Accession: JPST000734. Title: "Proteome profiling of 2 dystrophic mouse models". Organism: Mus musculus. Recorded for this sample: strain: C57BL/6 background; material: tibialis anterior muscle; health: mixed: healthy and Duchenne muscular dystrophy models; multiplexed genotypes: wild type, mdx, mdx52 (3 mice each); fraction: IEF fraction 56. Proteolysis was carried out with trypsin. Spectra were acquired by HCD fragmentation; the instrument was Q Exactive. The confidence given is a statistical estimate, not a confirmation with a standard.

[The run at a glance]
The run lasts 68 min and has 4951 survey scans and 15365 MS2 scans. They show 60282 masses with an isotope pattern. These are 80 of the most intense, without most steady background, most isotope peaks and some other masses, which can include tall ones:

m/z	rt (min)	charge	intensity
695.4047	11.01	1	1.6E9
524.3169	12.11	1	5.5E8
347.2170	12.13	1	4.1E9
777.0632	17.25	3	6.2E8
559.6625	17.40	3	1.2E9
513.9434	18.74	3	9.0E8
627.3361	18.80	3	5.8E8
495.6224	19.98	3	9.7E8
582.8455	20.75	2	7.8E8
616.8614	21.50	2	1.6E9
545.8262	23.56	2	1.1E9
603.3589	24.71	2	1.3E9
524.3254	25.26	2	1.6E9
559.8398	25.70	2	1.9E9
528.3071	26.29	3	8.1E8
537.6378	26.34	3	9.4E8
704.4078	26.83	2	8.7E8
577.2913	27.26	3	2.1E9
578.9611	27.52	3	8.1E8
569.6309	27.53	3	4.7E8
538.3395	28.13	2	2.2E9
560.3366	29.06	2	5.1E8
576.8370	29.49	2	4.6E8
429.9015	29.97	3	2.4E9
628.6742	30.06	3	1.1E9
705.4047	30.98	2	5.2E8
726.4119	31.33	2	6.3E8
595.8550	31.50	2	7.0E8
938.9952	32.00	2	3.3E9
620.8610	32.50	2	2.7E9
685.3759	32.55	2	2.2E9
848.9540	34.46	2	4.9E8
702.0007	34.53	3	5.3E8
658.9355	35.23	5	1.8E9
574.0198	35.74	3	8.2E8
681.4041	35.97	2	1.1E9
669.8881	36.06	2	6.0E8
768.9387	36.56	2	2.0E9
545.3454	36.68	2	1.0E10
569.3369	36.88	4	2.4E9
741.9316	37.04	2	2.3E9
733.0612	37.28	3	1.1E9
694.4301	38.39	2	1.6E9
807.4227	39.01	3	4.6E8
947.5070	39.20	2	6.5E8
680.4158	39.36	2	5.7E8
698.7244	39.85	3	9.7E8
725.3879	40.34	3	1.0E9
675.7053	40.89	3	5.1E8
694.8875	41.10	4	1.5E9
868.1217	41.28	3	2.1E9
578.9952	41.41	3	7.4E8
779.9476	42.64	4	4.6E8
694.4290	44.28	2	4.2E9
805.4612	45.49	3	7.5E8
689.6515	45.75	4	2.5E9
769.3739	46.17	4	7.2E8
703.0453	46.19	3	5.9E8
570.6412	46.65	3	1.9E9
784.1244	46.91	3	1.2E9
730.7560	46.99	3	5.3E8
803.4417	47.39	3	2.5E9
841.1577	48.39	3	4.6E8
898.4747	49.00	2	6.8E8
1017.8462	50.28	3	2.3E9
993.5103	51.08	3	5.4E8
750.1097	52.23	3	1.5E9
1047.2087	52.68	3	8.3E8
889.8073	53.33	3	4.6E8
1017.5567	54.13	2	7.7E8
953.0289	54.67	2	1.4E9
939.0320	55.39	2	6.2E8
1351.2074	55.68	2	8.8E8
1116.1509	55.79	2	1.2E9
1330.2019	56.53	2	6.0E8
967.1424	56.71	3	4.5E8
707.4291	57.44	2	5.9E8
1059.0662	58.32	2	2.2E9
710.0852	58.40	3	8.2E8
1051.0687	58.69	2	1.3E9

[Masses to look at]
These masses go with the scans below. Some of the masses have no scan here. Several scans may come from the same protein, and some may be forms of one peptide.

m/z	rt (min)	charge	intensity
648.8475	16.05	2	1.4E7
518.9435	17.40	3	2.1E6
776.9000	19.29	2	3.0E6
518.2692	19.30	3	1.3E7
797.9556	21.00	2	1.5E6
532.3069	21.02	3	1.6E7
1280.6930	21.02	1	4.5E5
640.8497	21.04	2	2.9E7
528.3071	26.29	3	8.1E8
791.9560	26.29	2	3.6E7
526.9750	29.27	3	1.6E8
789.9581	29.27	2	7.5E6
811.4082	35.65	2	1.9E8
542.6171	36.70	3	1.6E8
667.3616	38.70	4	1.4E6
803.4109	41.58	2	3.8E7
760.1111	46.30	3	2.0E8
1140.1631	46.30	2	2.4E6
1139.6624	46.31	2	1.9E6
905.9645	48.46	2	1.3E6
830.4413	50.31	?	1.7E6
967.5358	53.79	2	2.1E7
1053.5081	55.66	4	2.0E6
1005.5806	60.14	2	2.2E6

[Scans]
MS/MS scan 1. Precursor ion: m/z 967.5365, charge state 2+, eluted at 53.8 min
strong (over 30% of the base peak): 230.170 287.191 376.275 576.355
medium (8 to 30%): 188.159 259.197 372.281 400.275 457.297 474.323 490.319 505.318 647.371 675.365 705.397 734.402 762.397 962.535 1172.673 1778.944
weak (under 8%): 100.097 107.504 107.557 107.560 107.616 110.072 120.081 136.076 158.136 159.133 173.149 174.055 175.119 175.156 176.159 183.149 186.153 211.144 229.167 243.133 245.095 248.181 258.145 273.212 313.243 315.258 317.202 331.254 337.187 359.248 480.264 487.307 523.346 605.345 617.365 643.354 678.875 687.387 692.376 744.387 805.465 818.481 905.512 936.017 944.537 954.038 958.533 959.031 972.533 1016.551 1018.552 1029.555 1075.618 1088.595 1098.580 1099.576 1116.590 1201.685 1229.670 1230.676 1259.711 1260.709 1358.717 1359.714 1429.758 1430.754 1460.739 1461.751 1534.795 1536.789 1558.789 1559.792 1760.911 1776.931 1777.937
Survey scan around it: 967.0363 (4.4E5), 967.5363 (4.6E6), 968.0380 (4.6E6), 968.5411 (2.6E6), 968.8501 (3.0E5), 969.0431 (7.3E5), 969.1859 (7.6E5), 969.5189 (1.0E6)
Possible peptides: {"[+229.1629]-GIGW[+31.9898]SPLGSLEAEK[+229.1629]": "90%"}
Assigned peaks: 376.275 (y1 +K[+229.1629]), 505.318 (y2 +E), 576.355 (y3 +A), 705.397 (y4 +E), 818.481 (y5 +L), 905.512 (y6 +S), 962.535 (y7 +G), 1075.618 (y8 +L), 1172.673 (y9 +P), 1259.711 (y10 +S), 1534.795 (y12 +GW[+31.9898]), 287.191 (b1 +[+229.1629]-G), 400.275 (b2 +I), 457.297 (b3 +G), 675.365 (b4 +W[+31.9898]), 762.397 (b5 +S), 972.533 (b7 +PL), 1029.555 (b8 +G), 1116.590 (b9 +S), 1229.670 (b10 +L), 1358.717 (b11 +E), 1429.758 (b12 +A), 1558.789 (b13 +E), 359.248 (y1-NH3), 487.307 (y2-H2O), 687.387 (y4-H2O), 1460.739 (y11-NH3), 744.387 (b5-H2O), 1098.580 (b9-H2O), 259.197 (a1), 372.281 (a2), 647.371 (a4), 734.402 (a5), 944.537 (a7), 1088.595 (a9), 958.533 (parent-H2O^2), 183.149 (int(PL-CO)), 211.144 (int(PL)), 243.133 (int(LE)), 258.145 (int(LGS)), 230.170 (cleaved tag), 1099.576 (b9-H2O+i), 1230.676 (b10+i), 1260.709 (y10+i), 1359.714 (b11+i)

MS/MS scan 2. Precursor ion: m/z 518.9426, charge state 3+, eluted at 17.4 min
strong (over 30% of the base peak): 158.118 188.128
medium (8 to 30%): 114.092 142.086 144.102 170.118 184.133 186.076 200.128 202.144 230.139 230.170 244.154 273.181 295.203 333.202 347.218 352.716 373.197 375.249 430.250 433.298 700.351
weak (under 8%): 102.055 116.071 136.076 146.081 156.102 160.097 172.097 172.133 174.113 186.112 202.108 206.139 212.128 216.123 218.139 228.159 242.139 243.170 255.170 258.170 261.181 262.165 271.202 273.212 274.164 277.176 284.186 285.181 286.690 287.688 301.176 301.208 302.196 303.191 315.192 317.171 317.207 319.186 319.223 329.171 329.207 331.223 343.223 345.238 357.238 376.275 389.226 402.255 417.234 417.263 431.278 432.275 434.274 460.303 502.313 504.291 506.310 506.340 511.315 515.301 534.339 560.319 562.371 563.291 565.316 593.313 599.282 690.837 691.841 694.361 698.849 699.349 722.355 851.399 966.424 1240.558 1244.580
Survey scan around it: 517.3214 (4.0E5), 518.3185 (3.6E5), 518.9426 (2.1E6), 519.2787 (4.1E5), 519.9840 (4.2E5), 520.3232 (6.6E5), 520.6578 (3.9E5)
Possible peptides: {"[+229.1629]-AEYEEDRGK[+229.1629]": "99%"}
Assigned peaks: 376.275 (y1 +K[+229.1629]), 433.298 (y2 +G), 295.203 (y3^2 +R), 352.716 (y4^2 +D), 417.234 (y5^2 +E), 563.291 (y7^2 +YE), 301.208 (b1 +[+229.1629]-A), 430.250 (b2 +E), 593.313 (b3 +Y), 722.355 (b4 +E), 851.399 (b5 +E), 966.424 (b6 +D), 286.690 (y3-NH3^2), 273.212 (a1), 402.255 (a2), 565.316 (a3), 694.361 (a4), 102.055 (imm(E)), 136.076 (imm(Y)), 230.170 (cleaved tag)

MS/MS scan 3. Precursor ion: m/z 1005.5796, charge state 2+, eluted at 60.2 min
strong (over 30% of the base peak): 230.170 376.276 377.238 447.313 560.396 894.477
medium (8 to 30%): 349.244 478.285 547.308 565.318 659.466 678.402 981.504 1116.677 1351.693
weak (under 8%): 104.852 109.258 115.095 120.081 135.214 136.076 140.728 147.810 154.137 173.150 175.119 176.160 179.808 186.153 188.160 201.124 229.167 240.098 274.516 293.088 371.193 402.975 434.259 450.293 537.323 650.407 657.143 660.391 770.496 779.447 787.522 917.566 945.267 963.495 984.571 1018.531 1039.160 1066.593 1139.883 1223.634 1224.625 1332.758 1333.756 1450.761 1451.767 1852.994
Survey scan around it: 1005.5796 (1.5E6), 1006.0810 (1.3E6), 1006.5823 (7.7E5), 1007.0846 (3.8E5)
Possible peptides: {"[+229.1629]-FTSITDSLEQVLAK[+229.1629]": "99%"}
Assigned peaks: 376.276 (y1 +K[+229.1629]), 447.313 (y2 +A), 560.396 (y3 +L), 659.466 (y4 +V), 787.522 (y5 +Q), 1116.677 (y8 +SLE), 1332.758 (y10 +TD), 377.238 (b1 +[+229.1629]-F), 478.285 (b2 +T), 565.318 (b3 +S), 678.402 (b4 +I), 779.447 (b5 +T), 894.477 (b6 +D), 981.504 (b7 +S), 1223.634 (b9 +LE), 1351.693 (b10 +Q), 1450.761 (b11 +V), 770.496 (y5-NH3), 547.308 (b3-H2O), 660.391 (b4-H2O), 963.495 (b7-H2O), 349.244 (a1), 450.293 (a2), 537.323 (a3), 650.407 (a4), 201.124 (int(SI)), 371.193 (int(LEQ)), 120.081 (imm(F)), 230.170 (cleaved tag), 1333.756 (y10+i), 1451.767 (b11+i)

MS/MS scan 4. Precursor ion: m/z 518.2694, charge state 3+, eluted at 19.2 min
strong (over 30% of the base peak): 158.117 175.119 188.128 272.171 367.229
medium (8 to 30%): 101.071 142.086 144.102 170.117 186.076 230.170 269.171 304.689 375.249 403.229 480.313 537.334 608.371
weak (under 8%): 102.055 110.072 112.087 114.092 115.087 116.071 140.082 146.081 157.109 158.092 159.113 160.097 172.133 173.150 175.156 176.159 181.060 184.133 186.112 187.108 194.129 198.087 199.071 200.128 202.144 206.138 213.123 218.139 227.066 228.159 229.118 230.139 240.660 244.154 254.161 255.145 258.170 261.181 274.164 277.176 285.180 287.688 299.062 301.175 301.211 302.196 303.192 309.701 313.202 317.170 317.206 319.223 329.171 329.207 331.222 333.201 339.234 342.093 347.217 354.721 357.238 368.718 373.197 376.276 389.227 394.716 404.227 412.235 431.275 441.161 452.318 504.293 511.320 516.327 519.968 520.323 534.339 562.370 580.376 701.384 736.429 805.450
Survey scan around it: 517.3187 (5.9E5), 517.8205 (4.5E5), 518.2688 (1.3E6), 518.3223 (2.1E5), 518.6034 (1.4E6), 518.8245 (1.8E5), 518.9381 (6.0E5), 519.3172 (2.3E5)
Possible peptides: {"[+229.1629]-HIGAQSVEDDPR": "99%"}
Assigned peaks: 175.119 (y1 +R), 272.171 (y2 +P), 367.229 (b1 +[+229.1629]-H), 480.313 (b2 +I), 240.660 (b2^2), 537.334 (b3 +G), 269.171 (b3^2), 608.371 (b4 +A), 304.689 (b4^2), 736.429 (b5 +Q), 368.718 (b5^2), 412.235 (b6^2 +S), 157.109 (y1-H2O), 158.092 (y1-NH3), 254.161 (y2-H2O), 255.145 (y2-NH3), 805.450 (b6-H2O), 403.229 (b6-H2O^2), 339.234 (a1), 452.318 (a2), 580.376 (a4), 159.113 (int(SV-CO)), 187.108 (int(SV)), 229.118 (int(VE)), 101.071 (imm(Q)), 102.055 (imm(E)), 110.072 (imm(H)), 112.087 (imm(R-NH3)), 230.170 (cleaved tag)

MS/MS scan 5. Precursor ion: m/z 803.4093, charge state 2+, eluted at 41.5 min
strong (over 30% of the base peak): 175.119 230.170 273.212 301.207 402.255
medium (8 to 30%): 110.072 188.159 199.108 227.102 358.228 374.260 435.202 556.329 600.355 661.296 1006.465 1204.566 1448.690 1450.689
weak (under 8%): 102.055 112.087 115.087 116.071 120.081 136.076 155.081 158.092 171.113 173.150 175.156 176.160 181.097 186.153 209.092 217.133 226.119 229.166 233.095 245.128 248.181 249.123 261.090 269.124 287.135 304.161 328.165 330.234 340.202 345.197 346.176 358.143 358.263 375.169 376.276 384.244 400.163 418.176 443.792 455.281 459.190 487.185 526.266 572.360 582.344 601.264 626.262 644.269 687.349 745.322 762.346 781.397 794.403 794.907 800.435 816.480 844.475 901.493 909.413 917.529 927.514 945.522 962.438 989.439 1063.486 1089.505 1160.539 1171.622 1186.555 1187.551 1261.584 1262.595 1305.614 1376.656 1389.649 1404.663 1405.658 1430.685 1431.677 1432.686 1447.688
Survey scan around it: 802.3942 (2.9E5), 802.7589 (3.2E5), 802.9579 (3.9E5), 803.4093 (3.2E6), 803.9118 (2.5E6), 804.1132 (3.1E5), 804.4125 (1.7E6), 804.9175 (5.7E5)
Possible peptides: {"[+229.1629]-ATPTPFTPEMER": "99%"}
Assigned peaks: 175.119 (y1 +R), 304.161 (y2 +E), 435.202 (y3 +M), 661.296 (y5 +PE), 762.346 (y6 +T), 909.413 (y7 +F), 1006.465 (y8 +P), 1204.566 (y10 +PT), 1305.614 (y11 +T), 301.207 (b1 +[+229.1629]-A), 402.255 (b2 +T), 600.355 (b4 +PT), 844.475 (b6 +PF), 945.522 (b7 +T), 1171.622 (b9 +PE), 158.092 (y1-NH3), 287.135 (y2-NH3), 418.176 (y3-NH3), 644.269 (y5-NH3), 745.322 (y6-NH3), 989.439 (y8-NH3), 1089.505 (y9-H2O), 1186.555 (y10-H2O), 384.244 (b2-H2O), 582.344 (b4-H2O), 927.514 (b7-H2O), 273.212 (a1), 374.260 (a2), 572.360 (a4), 816.480 (a6), 917.529 (a7), 794.403 (parent-H2O^2), 171.113 (int(TP-CO)), 181.097 (int(TP-H2O)), 199.108 (int(TP)), 209.092 (int(PE-H2O)), 217.133 (int(PF-CO)), 227.102 (int(PE)), 233.095 (int(EM-CO)), 245.128 (int(PF)), 249.123 (int(FT)), 261.090 (int(EM)), 328.165 (int(TPF-H2O)), 346.176 (int(TPF)), 358.143 (int(PEM)), 459.190 (int(TPEM)), 487.185 (int(PEME)), 102.055 (imm(E)), 112.087 (imm(R-NH3)), 120.081 (imm(F)), 230.170 (cleaved tag), 794.907 (parent-H2O^2+i)

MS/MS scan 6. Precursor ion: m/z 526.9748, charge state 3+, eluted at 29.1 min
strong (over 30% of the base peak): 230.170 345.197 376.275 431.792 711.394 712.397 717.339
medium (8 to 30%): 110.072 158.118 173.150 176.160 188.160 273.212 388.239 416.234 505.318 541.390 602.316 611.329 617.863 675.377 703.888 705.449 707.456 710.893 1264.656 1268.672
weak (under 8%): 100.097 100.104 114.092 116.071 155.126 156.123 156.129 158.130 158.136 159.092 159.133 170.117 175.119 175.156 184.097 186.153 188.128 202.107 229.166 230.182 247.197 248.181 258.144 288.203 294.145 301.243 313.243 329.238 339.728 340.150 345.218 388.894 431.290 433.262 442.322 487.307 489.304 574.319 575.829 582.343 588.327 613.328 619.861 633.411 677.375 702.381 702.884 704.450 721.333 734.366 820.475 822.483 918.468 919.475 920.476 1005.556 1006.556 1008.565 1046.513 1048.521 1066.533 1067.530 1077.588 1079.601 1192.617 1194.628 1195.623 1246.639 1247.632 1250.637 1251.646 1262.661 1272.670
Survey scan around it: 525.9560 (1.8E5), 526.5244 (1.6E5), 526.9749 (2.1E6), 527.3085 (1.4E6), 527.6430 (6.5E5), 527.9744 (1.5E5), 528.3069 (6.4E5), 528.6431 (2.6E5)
Possible peptides: {"[+229.1629]-DAWDK[+229.1629]EK[+229.1629]": "99%"}
Assigned peaks: 376.275 (y1 +K[+229.1629]), 505.318 (y2 +E), 431.792 (y3^2 +K[+229.1629]), 489.304 (y4^2 +D), 582.343 (y5^2 +W), 617.863 (y6^2 +A), 345.197 (b1 +[+229.1629]-D), 416.234 (b2 +A), 602.316 (b3 +W), 717.339 (b4 +D), 487.307 (y2-H2O), 388.239 (a2), 574.319 (a3), 159.092 (imm(W)), 230.170 (cleaved tag)

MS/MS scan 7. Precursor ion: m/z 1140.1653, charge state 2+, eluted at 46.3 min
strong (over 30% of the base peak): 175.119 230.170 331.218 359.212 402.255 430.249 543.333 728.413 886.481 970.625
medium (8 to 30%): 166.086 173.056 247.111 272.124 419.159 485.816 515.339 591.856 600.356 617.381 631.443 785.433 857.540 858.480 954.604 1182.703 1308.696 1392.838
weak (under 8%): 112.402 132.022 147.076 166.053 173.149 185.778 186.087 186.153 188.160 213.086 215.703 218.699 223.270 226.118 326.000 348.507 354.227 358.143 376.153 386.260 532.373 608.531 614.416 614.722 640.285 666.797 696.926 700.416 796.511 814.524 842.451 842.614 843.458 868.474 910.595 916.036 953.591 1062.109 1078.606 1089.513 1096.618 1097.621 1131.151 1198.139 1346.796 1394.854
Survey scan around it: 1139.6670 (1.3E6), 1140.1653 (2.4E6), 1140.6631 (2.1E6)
Possible peptides: {"[+229.1629]-EAIGQGTPIPDLPEVK[+229.1629]R selected as M+1": "99%"}
Assigned peaks: 175.119 (y1 +R), 532.373 (y2 +K[+229.1629]), 631.443 (y3 +V), 857.540 (y5 +PE), 970.625 (y6 +L), 1182.703 (y8 +PD), 591.856 (y8^2), 1392.838 (y10 +PI), 696.926 (y10^2), 359.212 (b1 +[+229.1629]-E), 430.249 (b2 +A), 543.333 (b3 +I), 600.356 (b4 +G), 728.413 (b5 +Q), 785.433 (b6 +G), 886.481 (b7 +T), 1096.618 (b9 +PI), 1308.696 (b11 +PD), 614.416 (y3-NH3), 953.591 (y6-NH3), 916.036 (y15-H2O^2), 868.474 (b7-H2O), 1078.606 (b9-H2O), 331.218 (a1), 402.255 (a2), 515.339 (a3), 700.416 (a5), 1131.151 (parent-NH3^2), 186.087 (int(GQ)), 213.086 (int(PD)), 230.170 (cleaved tag), 1097.621 (b9+i)

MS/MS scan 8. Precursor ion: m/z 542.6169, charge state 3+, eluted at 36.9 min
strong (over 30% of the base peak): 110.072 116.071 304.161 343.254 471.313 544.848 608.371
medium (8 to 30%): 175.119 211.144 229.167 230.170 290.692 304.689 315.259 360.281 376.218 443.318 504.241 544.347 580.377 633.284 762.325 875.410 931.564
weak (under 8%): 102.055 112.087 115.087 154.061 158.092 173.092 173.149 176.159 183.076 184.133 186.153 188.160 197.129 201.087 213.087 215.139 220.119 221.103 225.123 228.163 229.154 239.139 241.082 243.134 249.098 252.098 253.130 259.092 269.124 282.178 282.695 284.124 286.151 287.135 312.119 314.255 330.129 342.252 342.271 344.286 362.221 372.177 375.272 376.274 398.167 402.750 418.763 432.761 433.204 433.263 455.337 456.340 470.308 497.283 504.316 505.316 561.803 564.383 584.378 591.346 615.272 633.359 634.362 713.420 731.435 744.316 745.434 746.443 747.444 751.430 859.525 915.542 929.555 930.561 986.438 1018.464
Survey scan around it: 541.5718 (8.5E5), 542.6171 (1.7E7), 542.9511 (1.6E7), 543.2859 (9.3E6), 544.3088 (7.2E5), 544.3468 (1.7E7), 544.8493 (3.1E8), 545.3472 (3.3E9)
Possible peptides: {"[+229.1629]-IQHE[+14.0157]LEEAEER": "45%", "[+229.1629]-LQHE[+14.0157]LEEAEER": "45%"}
The I/L forms fit the peaks equally well.
Assigned peaks (top candidate): 175.119 (y1 +R), 304.161 (y2 +E), 433.204 (y3 +E), 504.241 (y4 +A), 633.284 (y5 +E), 762.325 (y6 +E), 875.410 (y7 +L), 1018.464 (y8 +E[+14.0157]), 343.254 (b1 +[+229.1629]-I), 471.313 (b2 +Q), 608.371 (b3 +H), 304.689 (b3^2), 751.430 (b4 +E[+14.0157]), 376.218 (b4^2), 432.761 (b5^2 +L), 497.283 (b6^2 +E), 561.803 (b7^2 +E), 158.092 (y1-NH3), 286.151 (y2-H2O), 287.135 (y2-NH3), 615.272 (y5-H2O), 744.316 (y6-H2O), 591.346 (b3-NH3), 315.259 (a1), 443.318 (a2), 580.377 (a3), 173.092 (int(EA-CO)), 183.076 (int(EA-H2O)), 201.087 (int(EA)), 215.139 (int(LE-CO)), 225.123 (int(LE-H2O)), 241.082 (int(EE-H2O)), 243.134 (int(LE)), 259.092 (int(EE)), 312.119 (int(EEA-H2O)), 330.129 (int(EEA)), 372.177 (int(LEE)), 102.055 (imm(E)), 110.072 (imm(H)), 112.087 (imm(R-NH3)), 230.170 (cleaved tag)

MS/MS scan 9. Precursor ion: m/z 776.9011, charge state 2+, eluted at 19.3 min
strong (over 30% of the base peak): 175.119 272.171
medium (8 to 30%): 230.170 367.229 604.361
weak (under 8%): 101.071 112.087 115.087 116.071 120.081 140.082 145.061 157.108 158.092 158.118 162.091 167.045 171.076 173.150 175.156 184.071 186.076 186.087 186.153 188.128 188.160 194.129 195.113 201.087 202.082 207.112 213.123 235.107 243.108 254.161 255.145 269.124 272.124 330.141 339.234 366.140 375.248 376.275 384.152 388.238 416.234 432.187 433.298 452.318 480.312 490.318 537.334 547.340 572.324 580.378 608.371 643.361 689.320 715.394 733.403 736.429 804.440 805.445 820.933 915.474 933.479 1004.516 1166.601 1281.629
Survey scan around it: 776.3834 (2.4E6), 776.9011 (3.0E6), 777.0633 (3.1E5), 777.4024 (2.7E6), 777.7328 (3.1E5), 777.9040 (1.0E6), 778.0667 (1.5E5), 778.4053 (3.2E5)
Same neutral mass as scan 4, at another charge and at about the same time. Recurring here: that scan's b1, b2, b3, b4, b5, y1 and y2.
Possible peptides: {"[+229.1629]-HIGAQSVEDDPR": "99%"}
Assigned peaks: 175.119 (y1 +R), 272.171 (y2 +P), 367.229 (b1 +[+229.1629]-H), 480.312 (b2 +I), 537.334 (b3 +G), 608.371 (b4 +A), 736.429 (b5 +Q), 1166.601 (b9), 1281.629 (b10 +D), 157.108 (y1-H2O), 158.092 (y1-NH3), 254.161 (y2-H2O), 255.145 (y2-NH3), 805.445 (b6-H2O), 339.234 (a1), 452.318 (a2), 580.378 (a4), 101.071 (imm(Q)), 112.087 (imm(R-NH3)), 230.170 (cleaved tag)

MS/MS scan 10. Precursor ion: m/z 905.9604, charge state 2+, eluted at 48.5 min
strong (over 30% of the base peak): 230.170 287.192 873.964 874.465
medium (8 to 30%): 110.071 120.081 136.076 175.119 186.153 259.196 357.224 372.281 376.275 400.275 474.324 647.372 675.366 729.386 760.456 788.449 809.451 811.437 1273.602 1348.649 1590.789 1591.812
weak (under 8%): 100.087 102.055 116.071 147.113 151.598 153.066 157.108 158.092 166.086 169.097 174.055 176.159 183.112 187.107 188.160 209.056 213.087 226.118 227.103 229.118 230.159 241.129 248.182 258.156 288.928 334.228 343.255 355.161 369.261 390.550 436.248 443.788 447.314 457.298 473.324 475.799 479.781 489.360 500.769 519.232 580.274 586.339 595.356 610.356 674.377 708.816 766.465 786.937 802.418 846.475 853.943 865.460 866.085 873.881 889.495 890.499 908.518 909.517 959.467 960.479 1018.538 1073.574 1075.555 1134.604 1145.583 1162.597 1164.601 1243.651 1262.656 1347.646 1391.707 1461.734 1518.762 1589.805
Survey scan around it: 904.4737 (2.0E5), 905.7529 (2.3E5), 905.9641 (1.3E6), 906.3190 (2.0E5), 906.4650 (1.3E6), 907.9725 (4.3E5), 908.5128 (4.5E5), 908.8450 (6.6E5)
Possible peptides: {"[+229.1629]-GIGW[+31.9898]LTEGSVEVM[+15.9949]R": "90%"}
Assigned peaks: 175.119 (y1 +R), 287.192 (b1 +[+229.1629]-G), 400.275 (b2 +I), 457.298 (b3 +G), 675.366 (b4 +W[+31.9898]), 788.449 (b5 +L), 889.495 (b6 +T), 1018.538 (b7 +E), 1075.555 (b8 +G), 1162.597 (b9 +S), 157.108 (y1-H2O), 158.092 (y1-NH3), 258.156 (y2-CH4SO), 357.224 (y3-CH4SO), 729.386 (y7-CH4SO), 1347.646 (y12-CH4SO), 1243.651 (b10-H2O), 259.196 (a1), 372.281 (a2), 647.372 (a4), 760.456 (a5), 1134.604 (a9), 873.964 (parent-CH4SO^2), 102.055 (imm(E)), 230.170 (cleaved tag), 874.465 (parent-CH4SO^2+i), 1348.649 (y12-CH4SO+i)

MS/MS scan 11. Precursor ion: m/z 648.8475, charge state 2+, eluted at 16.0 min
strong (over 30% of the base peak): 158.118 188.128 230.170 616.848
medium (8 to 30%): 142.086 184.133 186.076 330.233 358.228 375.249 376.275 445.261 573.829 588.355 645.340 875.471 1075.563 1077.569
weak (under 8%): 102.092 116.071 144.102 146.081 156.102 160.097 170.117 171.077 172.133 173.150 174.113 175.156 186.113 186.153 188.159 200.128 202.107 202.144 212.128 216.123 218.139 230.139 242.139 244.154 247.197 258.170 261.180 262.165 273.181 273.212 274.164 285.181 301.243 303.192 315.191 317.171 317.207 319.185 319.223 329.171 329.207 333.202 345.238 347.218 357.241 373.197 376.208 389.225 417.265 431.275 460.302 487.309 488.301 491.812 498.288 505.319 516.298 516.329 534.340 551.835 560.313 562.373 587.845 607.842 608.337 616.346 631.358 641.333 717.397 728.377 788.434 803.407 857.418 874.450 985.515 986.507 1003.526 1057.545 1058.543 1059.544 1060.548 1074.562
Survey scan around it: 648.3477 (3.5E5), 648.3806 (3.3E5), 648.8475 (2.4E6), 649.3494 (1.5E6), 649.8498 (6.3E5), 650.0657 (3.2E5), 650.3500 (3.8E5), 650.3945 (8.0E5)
Possible peptides: {"[+229.1629]-QSAEM[+15.9949]EK[+229.1629]": "90%"}
Assigned peaks: 376.275 (y1 +K[+229.1629]), 505.319 (y2 +E), 358.228 (b1 +[+229.1629]-Q), 445.261 (b2 +S), 516.298 (b3 +A), 645.340 (b4 +E), 487.309 (y2-H2O), 588.355 (y3-CH4SO), 717.397 (y4-CH4SO), 788.434 (y5-CH4SO), 875.471 (y6-CH4SO), 498.288 (b3-H2O), 728.377 (b5-CH4SO), 857.418 (b6-CH4SO), 330.233 (a1), 417.265 (a2), 488.301 (a3), 616.848 (parent-CH4SO^2), 230.170 (cleaved tag)

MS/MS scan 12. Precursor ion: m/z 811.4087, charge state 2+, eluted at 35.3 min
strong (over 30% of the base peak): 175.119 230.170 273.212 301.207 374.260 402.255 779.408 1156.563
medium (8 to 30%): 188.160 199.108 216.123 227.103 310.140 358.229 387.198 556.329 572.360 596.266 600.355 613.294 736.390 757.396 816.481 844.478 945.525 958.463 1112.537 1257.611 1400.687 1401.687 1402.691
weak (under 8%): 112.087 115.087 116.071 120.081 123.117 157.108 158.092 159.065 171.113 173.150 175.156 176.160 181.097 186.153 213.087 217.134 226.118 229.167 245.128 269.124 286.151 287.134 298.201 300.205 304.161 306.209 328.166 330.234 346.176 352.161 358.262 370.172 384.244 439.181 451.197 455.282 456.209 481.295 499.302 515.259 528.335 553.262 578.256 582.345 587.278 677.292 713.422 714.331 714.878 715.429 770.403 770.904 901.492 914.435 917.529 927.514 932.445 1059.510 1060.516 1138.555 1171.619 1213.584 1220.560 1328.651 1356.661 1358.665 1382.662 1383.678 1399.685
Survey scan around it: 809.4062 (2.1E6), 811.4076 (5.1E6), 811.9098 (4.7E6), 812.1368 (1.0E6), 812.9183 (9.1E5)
Against scan 5, this peptide measures about 16.00 Da heavier. The peaks in common include that scan's b1, b2, b4, b6, b7, b9, y1 and y2. Moved by the same mass: that scan's y3 to 451.197, y5 to 677.292, y10 to 1220.560.
Possible peptides: {"[+229.1629]-ATPTPFTPEM[+15.9949]ER": "99%"}
Assigned peaks: 175.119 (y1 +R), 304.161 (y2 +E), 451.197 (y3 +M[+15.9949]), 677.292 (y5 +PE), 1220.560 (y10), 301.207 (b1 +[+229.1629]-A), 402.255 (b2 +T), 499.302 (b3 +P), 600.355 (b4 +T), 844.478 (b6 +PF), 945.525 (b7 +T), 1171.619 (b9 +PE), 157.108 (y1-H2O), 158.092 (y1-NH3), 286.151 (y2-H2O), 287.134 (y2-NH3), 387.198 (y3-CH4SO), 613.294 (y5-CH4SO), 958.463 (y8-CH4SO), 1059.510 (y9-CH4SO), 1156.563 (y10-CH4SO), 1257.611 (y11-CH4SO), 384.244 (b2-H2O), 481.295 (b3-H2O), 582.345 (b4-H2O), 927.514 (b7-H2O), 273.212 (a1), 374.260 (a2), 572.360 (a4), 816.481 (a6), 917.529 (a7), 779.408 (parent-CH4SO^2), 328.166 (int(TPF-H2O)), 346.176 (int(TPF)), 112.087 (imm(R-NH3)), 120.081 (imm(F)), 230.170 (cleaved tag), 1060.516 (y9-CH4SO+i)

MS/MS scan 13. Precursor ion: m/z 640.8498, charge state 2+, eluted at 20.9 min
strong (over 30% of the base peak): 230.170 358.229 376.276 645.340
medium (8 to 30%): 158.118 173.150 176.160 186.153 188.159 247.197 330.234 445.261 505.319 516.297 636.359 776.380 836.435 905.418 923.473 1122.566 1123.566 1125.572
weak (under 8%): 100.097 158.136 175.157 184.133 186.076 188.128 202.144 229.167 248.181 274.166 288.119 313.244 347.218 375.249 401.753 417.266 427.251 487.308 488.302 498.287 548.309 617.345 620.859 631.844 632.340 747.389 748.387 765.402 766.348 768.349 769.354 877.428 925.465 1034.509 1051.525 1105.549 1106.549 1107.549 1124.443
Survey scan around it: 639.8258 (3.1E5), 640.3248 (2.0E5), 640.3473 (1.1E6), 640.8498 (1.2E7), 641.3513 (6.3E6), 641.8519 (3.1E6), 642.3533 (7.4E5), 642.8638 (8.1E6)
Against scan 11, this peptide measures about 16.00 Da lighter. The peaks in common include that scan's b1, b2, b3, b4, y1 and y2.
Possible peptides: {"[+229.1629]-QSAEMEK[+229.1629]": "99%"}
Assigned peaks: 376.276 (y1 +K[+229.1629]), 505.319 (y2 +E), 636.359 (y3 +M), 765.402 (y4 +E), 836.435 (y5 +A), 923.473 (y6 +S), 358.229 (b1 +[+229.1629]-Q), 445.261 (b2 +S), 516.297 (b3 +A), 645.340 (b4 +E), 776.380 (b5 +M), 905.418 (b6 +E), 487.308 (y2-H2O), 747.389 (y4-H2O), 427.251 (b2-H2O), 498.287 (b3-H2O), 330.234 (a1), 417.266 (a2), 488.302 (a3), 617.345 (a4), 748.387 (a5), 877.428 (a6), 631.844 (parent-H2O^2), 632.340 (parent-NH3^2), 288.119 (int(SAE)), 230.170 (cleaved tag)

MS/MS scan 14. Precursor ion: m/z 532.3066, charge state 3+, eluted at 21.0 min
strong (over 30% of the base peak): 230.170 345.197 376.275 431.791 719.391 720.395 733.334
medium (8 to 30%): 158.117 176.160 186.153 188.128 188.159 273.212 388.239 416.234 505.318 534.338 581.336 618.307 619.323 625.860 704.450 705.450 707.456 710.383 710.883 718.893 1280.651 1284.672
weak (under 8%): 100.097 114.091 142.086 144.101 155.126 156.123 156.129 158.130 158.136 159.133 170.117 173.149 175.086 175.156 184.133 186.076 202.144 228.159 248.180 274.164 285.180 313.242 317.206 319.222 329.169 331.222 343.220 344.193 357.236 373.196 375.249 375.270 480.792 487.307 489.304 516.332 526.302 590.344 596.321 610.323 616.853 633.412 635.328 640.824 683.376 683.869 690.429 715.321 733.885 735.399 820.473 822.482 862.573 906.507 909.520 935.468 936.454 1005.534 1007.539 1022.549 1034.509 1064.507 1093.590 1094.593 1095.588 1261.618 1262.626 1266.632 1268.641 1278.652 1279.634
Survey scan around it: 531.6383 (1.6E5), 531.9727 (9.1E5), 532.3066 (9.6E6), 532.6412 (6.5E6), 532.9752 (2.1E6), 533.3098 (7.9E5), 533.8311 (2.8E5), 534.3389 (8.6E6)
Compared with scan 6, this peptide measures about 16.00 Da heavier. The peaks in common include scan 6's b1, b2, y1, y2, y3^2 and y4^2. Moved by the same mass, divided by the ion's charge: that scan's b3 to 618.307, b4 to 733.334, y5^2 to 590.344, y6^2 to 625.860.
Possible peptides: {"[+229.1629]-DAW[+15.9949]DK[+229.1629]EK[+229.1629]": "90%"}
Assigned peaks: 376.275 (y1 +K[+229.1629]), 505.318 (y2 +E), 862.573 (y3 +K[+229.1629]), 431.791 (y3^2), 489.304 (y4^2 +D), 590.344 (y5^2 +W[+15.9949]), 625.860 (y6^2 +A), 345.197 (b1 +[+229.1629]-D), 416.234 (b2 +A), 618.307 (b3 +W[+15.9949]), 733.334 (b4 +D), 610.323 (b6^2 +K[+229.1629]E), 487.307 (y2-H2O), 480.792 (y4-NH3^2), 581.336 (y5-H2O^2), 616.853 (y6-H2O^2), 715.321 (b4-H2O), 317.206 (a1), 388.239 (a2), 526.302 (parent-H2O^3), 230.170 (cleaved tag)

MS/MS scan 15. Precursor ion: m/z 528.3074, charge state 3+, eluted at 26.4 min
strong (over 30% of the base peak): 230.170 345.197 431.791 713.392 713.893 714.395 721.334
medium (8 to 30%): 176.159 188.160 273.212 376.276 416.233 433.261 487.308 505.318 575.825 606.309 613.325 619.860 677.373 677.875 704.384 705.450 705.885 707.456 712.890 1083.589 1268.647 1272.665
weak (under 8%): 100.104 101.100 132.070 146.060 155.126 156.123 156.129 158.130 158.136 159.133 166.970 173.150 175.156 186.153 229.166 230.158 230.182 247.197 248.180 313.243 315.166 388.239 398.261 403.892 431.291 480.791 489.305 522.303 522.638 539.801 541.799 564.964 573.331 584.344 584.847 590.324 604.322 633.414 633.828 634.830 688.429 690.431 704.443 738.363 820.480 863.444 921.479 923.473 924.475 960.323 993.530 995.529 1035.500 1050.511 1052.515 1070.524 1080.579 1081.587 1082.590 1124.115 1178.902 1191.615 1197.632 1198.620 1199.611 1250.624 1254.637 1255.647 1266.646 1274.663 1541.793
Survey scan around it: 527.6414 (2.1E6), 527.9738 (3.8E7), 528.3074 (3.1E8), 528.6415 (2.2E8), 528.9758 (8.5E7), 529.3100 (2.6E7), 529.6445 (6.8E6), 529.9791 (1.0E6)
Compared with scan 6, this peptide measures about 4.00 Da heavier. The peaks in common include that scan's b1, b2, y1, y2, y3^2 and y4^2. Moved by the same mass, divided by the ion's charge: that scan's b3 to 606.309, b4 to 721.334, y5^2 to 584.344, y6^2 to 619.860.
Possible peptides: {"[+229.1629]-DAW[+3.9949]DK[+229.1629]EK[+229.1629]": "90%"}
Assigned peaks: 376.276 (y1 +K[+229.1629]), 505.318 (y2 +E), 431.791 (y3^2 +K[+229.1629]), 489.305 (y4^2 +D), 584.344 (y5^2 +W[+3.9949]), 619.860 (y6^2 +A), 345.197 (b1 +[+229.1629]-D), 416.233 (b2 +A), 606.309 (b3 +W[+3.9949]), 721.334 (b4 +D), 539.801 (b5^2 +K[+229.1629]), 604.322 (b6^2 +E), 487.308 (y2-H2O), 480.791 (y4-NH3^2), 575.825 (y5-NH3^2), 388.239 (a2), 522.303 (parent-H2O^3), 230.170 (cleaved tag), 522.638 (parent-H2O^3+i), 584.847 (y5^2+i)

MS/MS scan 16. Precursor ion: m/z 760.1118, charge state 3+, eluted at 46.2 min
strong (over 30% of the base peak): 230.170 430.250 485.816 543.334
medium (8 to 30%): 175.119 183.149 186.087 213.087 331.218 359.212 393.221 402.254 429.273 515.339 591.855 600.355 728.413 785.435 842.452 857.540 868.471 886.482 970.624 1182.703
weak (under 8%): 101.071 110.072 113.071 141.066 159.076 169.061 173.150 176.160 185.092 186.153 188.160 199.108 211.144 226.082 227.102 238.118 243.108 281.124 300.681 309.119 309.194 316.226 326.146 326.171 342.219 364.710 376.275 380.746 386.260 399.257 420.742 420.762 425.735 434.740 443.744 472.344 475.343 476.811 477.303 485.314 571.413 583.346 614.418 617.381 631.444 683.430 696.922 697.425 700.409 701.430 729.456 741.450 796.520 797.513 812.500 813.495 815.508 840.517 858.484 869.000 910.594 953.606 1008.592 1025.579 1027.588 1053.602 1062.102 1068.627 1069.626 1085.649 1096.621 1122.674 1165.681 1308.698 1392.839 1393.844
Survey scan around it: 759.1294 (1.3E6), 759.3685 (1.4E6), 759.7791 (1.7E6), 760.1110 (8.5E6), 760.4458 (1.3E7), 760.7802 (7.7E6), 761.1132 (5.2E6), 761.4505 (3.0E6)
Possible peptides: {"[+229.1629]-EAIGQGTPIPDLPEVK[+229.1629]R": "99%"}
Assigned peaks: 175.119 (y1 +R), 631.444 (y3 +VK[+229.1629]), 316.226 (y3^2), 380.746 (y4^2 +E), 857.540 (y5 +P), 429.273 (y5^2), 970.624 (y6 +L), 485.816 (y6^2), 1085.649 (y7 +D), 1182.703 (y8 +P), 591.855 (y8^2), 1392.839 (y10 +PI), 696.922 (y10^2), 359.212 (b1 +[+229.1629]-E), 430.250 (b2 +A), 543.334 (b3 +I), 600.355 (b4 +G), 728.413 (b5 +Q), 785.435 (b6 +G), 886.482 (b7 +T), 1096.621 (b9 +PI), 1308.698 (b11 +PD), 614.418 (y3-NH3), 840.517 (y5-NH3), 420.762 (y5-NH3^2), 953.606 (y6-NH3), 476.811 (y6-H2O^2), 477.303 (y6-NH3^2), 1068.627 (y7-NH3), 1165.681 (y8-NH3), 583.346 (y8-NH3^2), 868.471 (b7-H2O), 331.218 (a1), 402.254 (a2), 515.339 (a3), 858.484 (a7), 141.066 (int(GT-H2O)), 159.076 (int(GT)), 183.149 (int(PI-CO)), 185.092 (int(PD-CO)), 186.087 (int(GQ)), 199.108 (int(TP)), 211.144 (int(PI)), 213.087 (int(PD)), 227.102 (int(PE)), 243.108 (int(GQG)), 326.171 (int(IPD)), 683.430 (int(PEVK[+229.1629])), 101.071 (imm(Q)), 230.170 (cleaved tag), 697.425 (y10^2+i), 1069.626 (y7-NH3+i), 1393.844 (y10+i)

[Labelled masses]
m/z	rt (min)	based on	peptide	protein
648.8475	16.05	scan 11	[+229.1629]-QSAEM[+15.9949]EK[+229.1629]	Neb
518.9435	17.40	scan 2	[+229.1629]-AEYEEDRGK[+229.1629]	Neb
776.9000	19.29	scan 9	[+229.1629]-HIGAQSVEDDPR	Neb
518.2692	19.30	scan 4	[+229.1629]-HIGAQSVEDDPR	Neb
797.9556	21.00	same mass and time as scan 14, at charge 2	[+229.1629]-DAW[+15.9949]DK[+229.1629]EK[+229.1629]	Neb
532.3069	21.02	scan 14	[+229.1629]-DAW[+15.9949]DK[+229.1629]EK[+229.1629]	Neb
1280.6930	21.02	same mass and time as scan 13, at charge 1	[+229.1629]-QSAEMEK[+229.1629]	Neb
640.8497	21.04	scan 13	[+229.1629]-QSAEMEK[+229.1629]	Neb
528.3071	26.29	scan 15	[+229.1629]-DAW[+3.9949]DK[+229.1629]EK[+229.1629]	Neb
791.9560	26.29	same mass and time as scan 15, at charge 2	[+229.1629]-DAW[+3.9949]DK[+229.1629]EK[+229.1629]	Neb
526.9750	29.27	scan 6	[+229.1629]-DAWDK[+229.1629]EK[+229.1629]	Neb
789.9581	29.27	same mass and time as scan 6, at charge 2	[+229.1629]-DAWDK[+229.1629]EK[+229.1629]	Neb
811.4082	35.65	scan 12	[+229.1629]-ATPTPFTPEM[+15.9949]ER	Neb
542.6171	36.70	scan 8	[+229.1629]-IQHE[+14.0157]LEEAEER (I or L uncertain)	Myh4 (or a close relative)
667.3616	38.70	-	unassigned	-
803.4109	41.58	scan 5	[+229.1629]-ATPTPFTPEMER	Neb
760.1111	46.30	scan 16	[+229.1629]-EAIGQGTPIPDLPEVK[+229.1629]R	Neb
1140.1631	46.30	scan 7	[+229.1629]-EAIGQGTPIPDLPEVK[+229.1629]R selected as M+1	Neb
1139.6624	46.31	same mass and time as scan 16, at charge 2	[+229.1629]-EAIGQGTPIPDLPEVK[+229.1629]R	Neb
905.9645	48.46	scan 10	[+229.1629]-GIGW[+31.9898]LTEGSVEVM[+15.9949]R	Neb
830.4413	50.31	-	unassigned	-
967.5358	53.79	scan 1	[+229.1629]-GIGW[+31.9898]SPLGSLEAEK[+229.1629]	Neb
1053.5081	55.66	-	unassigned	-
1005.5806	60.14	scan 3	[+229.1629]-FTSITDSLEQVLAK[+229.1629]	Neb

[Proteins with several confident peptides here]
- Scans 1, 2, 3, 4, 5, 6, 7, 9, 10, 11, 12, 13, 14, 15 and 16: 9 peptides of Nebulin (Neb, A0A571BF58). These scans cover residues 455-463, 2416-2429, 3666-3679, 4015-4026, 4360-4373, 4421-4427, 6810-6816, 6946-6962 and 7199-7210 of its 7523 residues.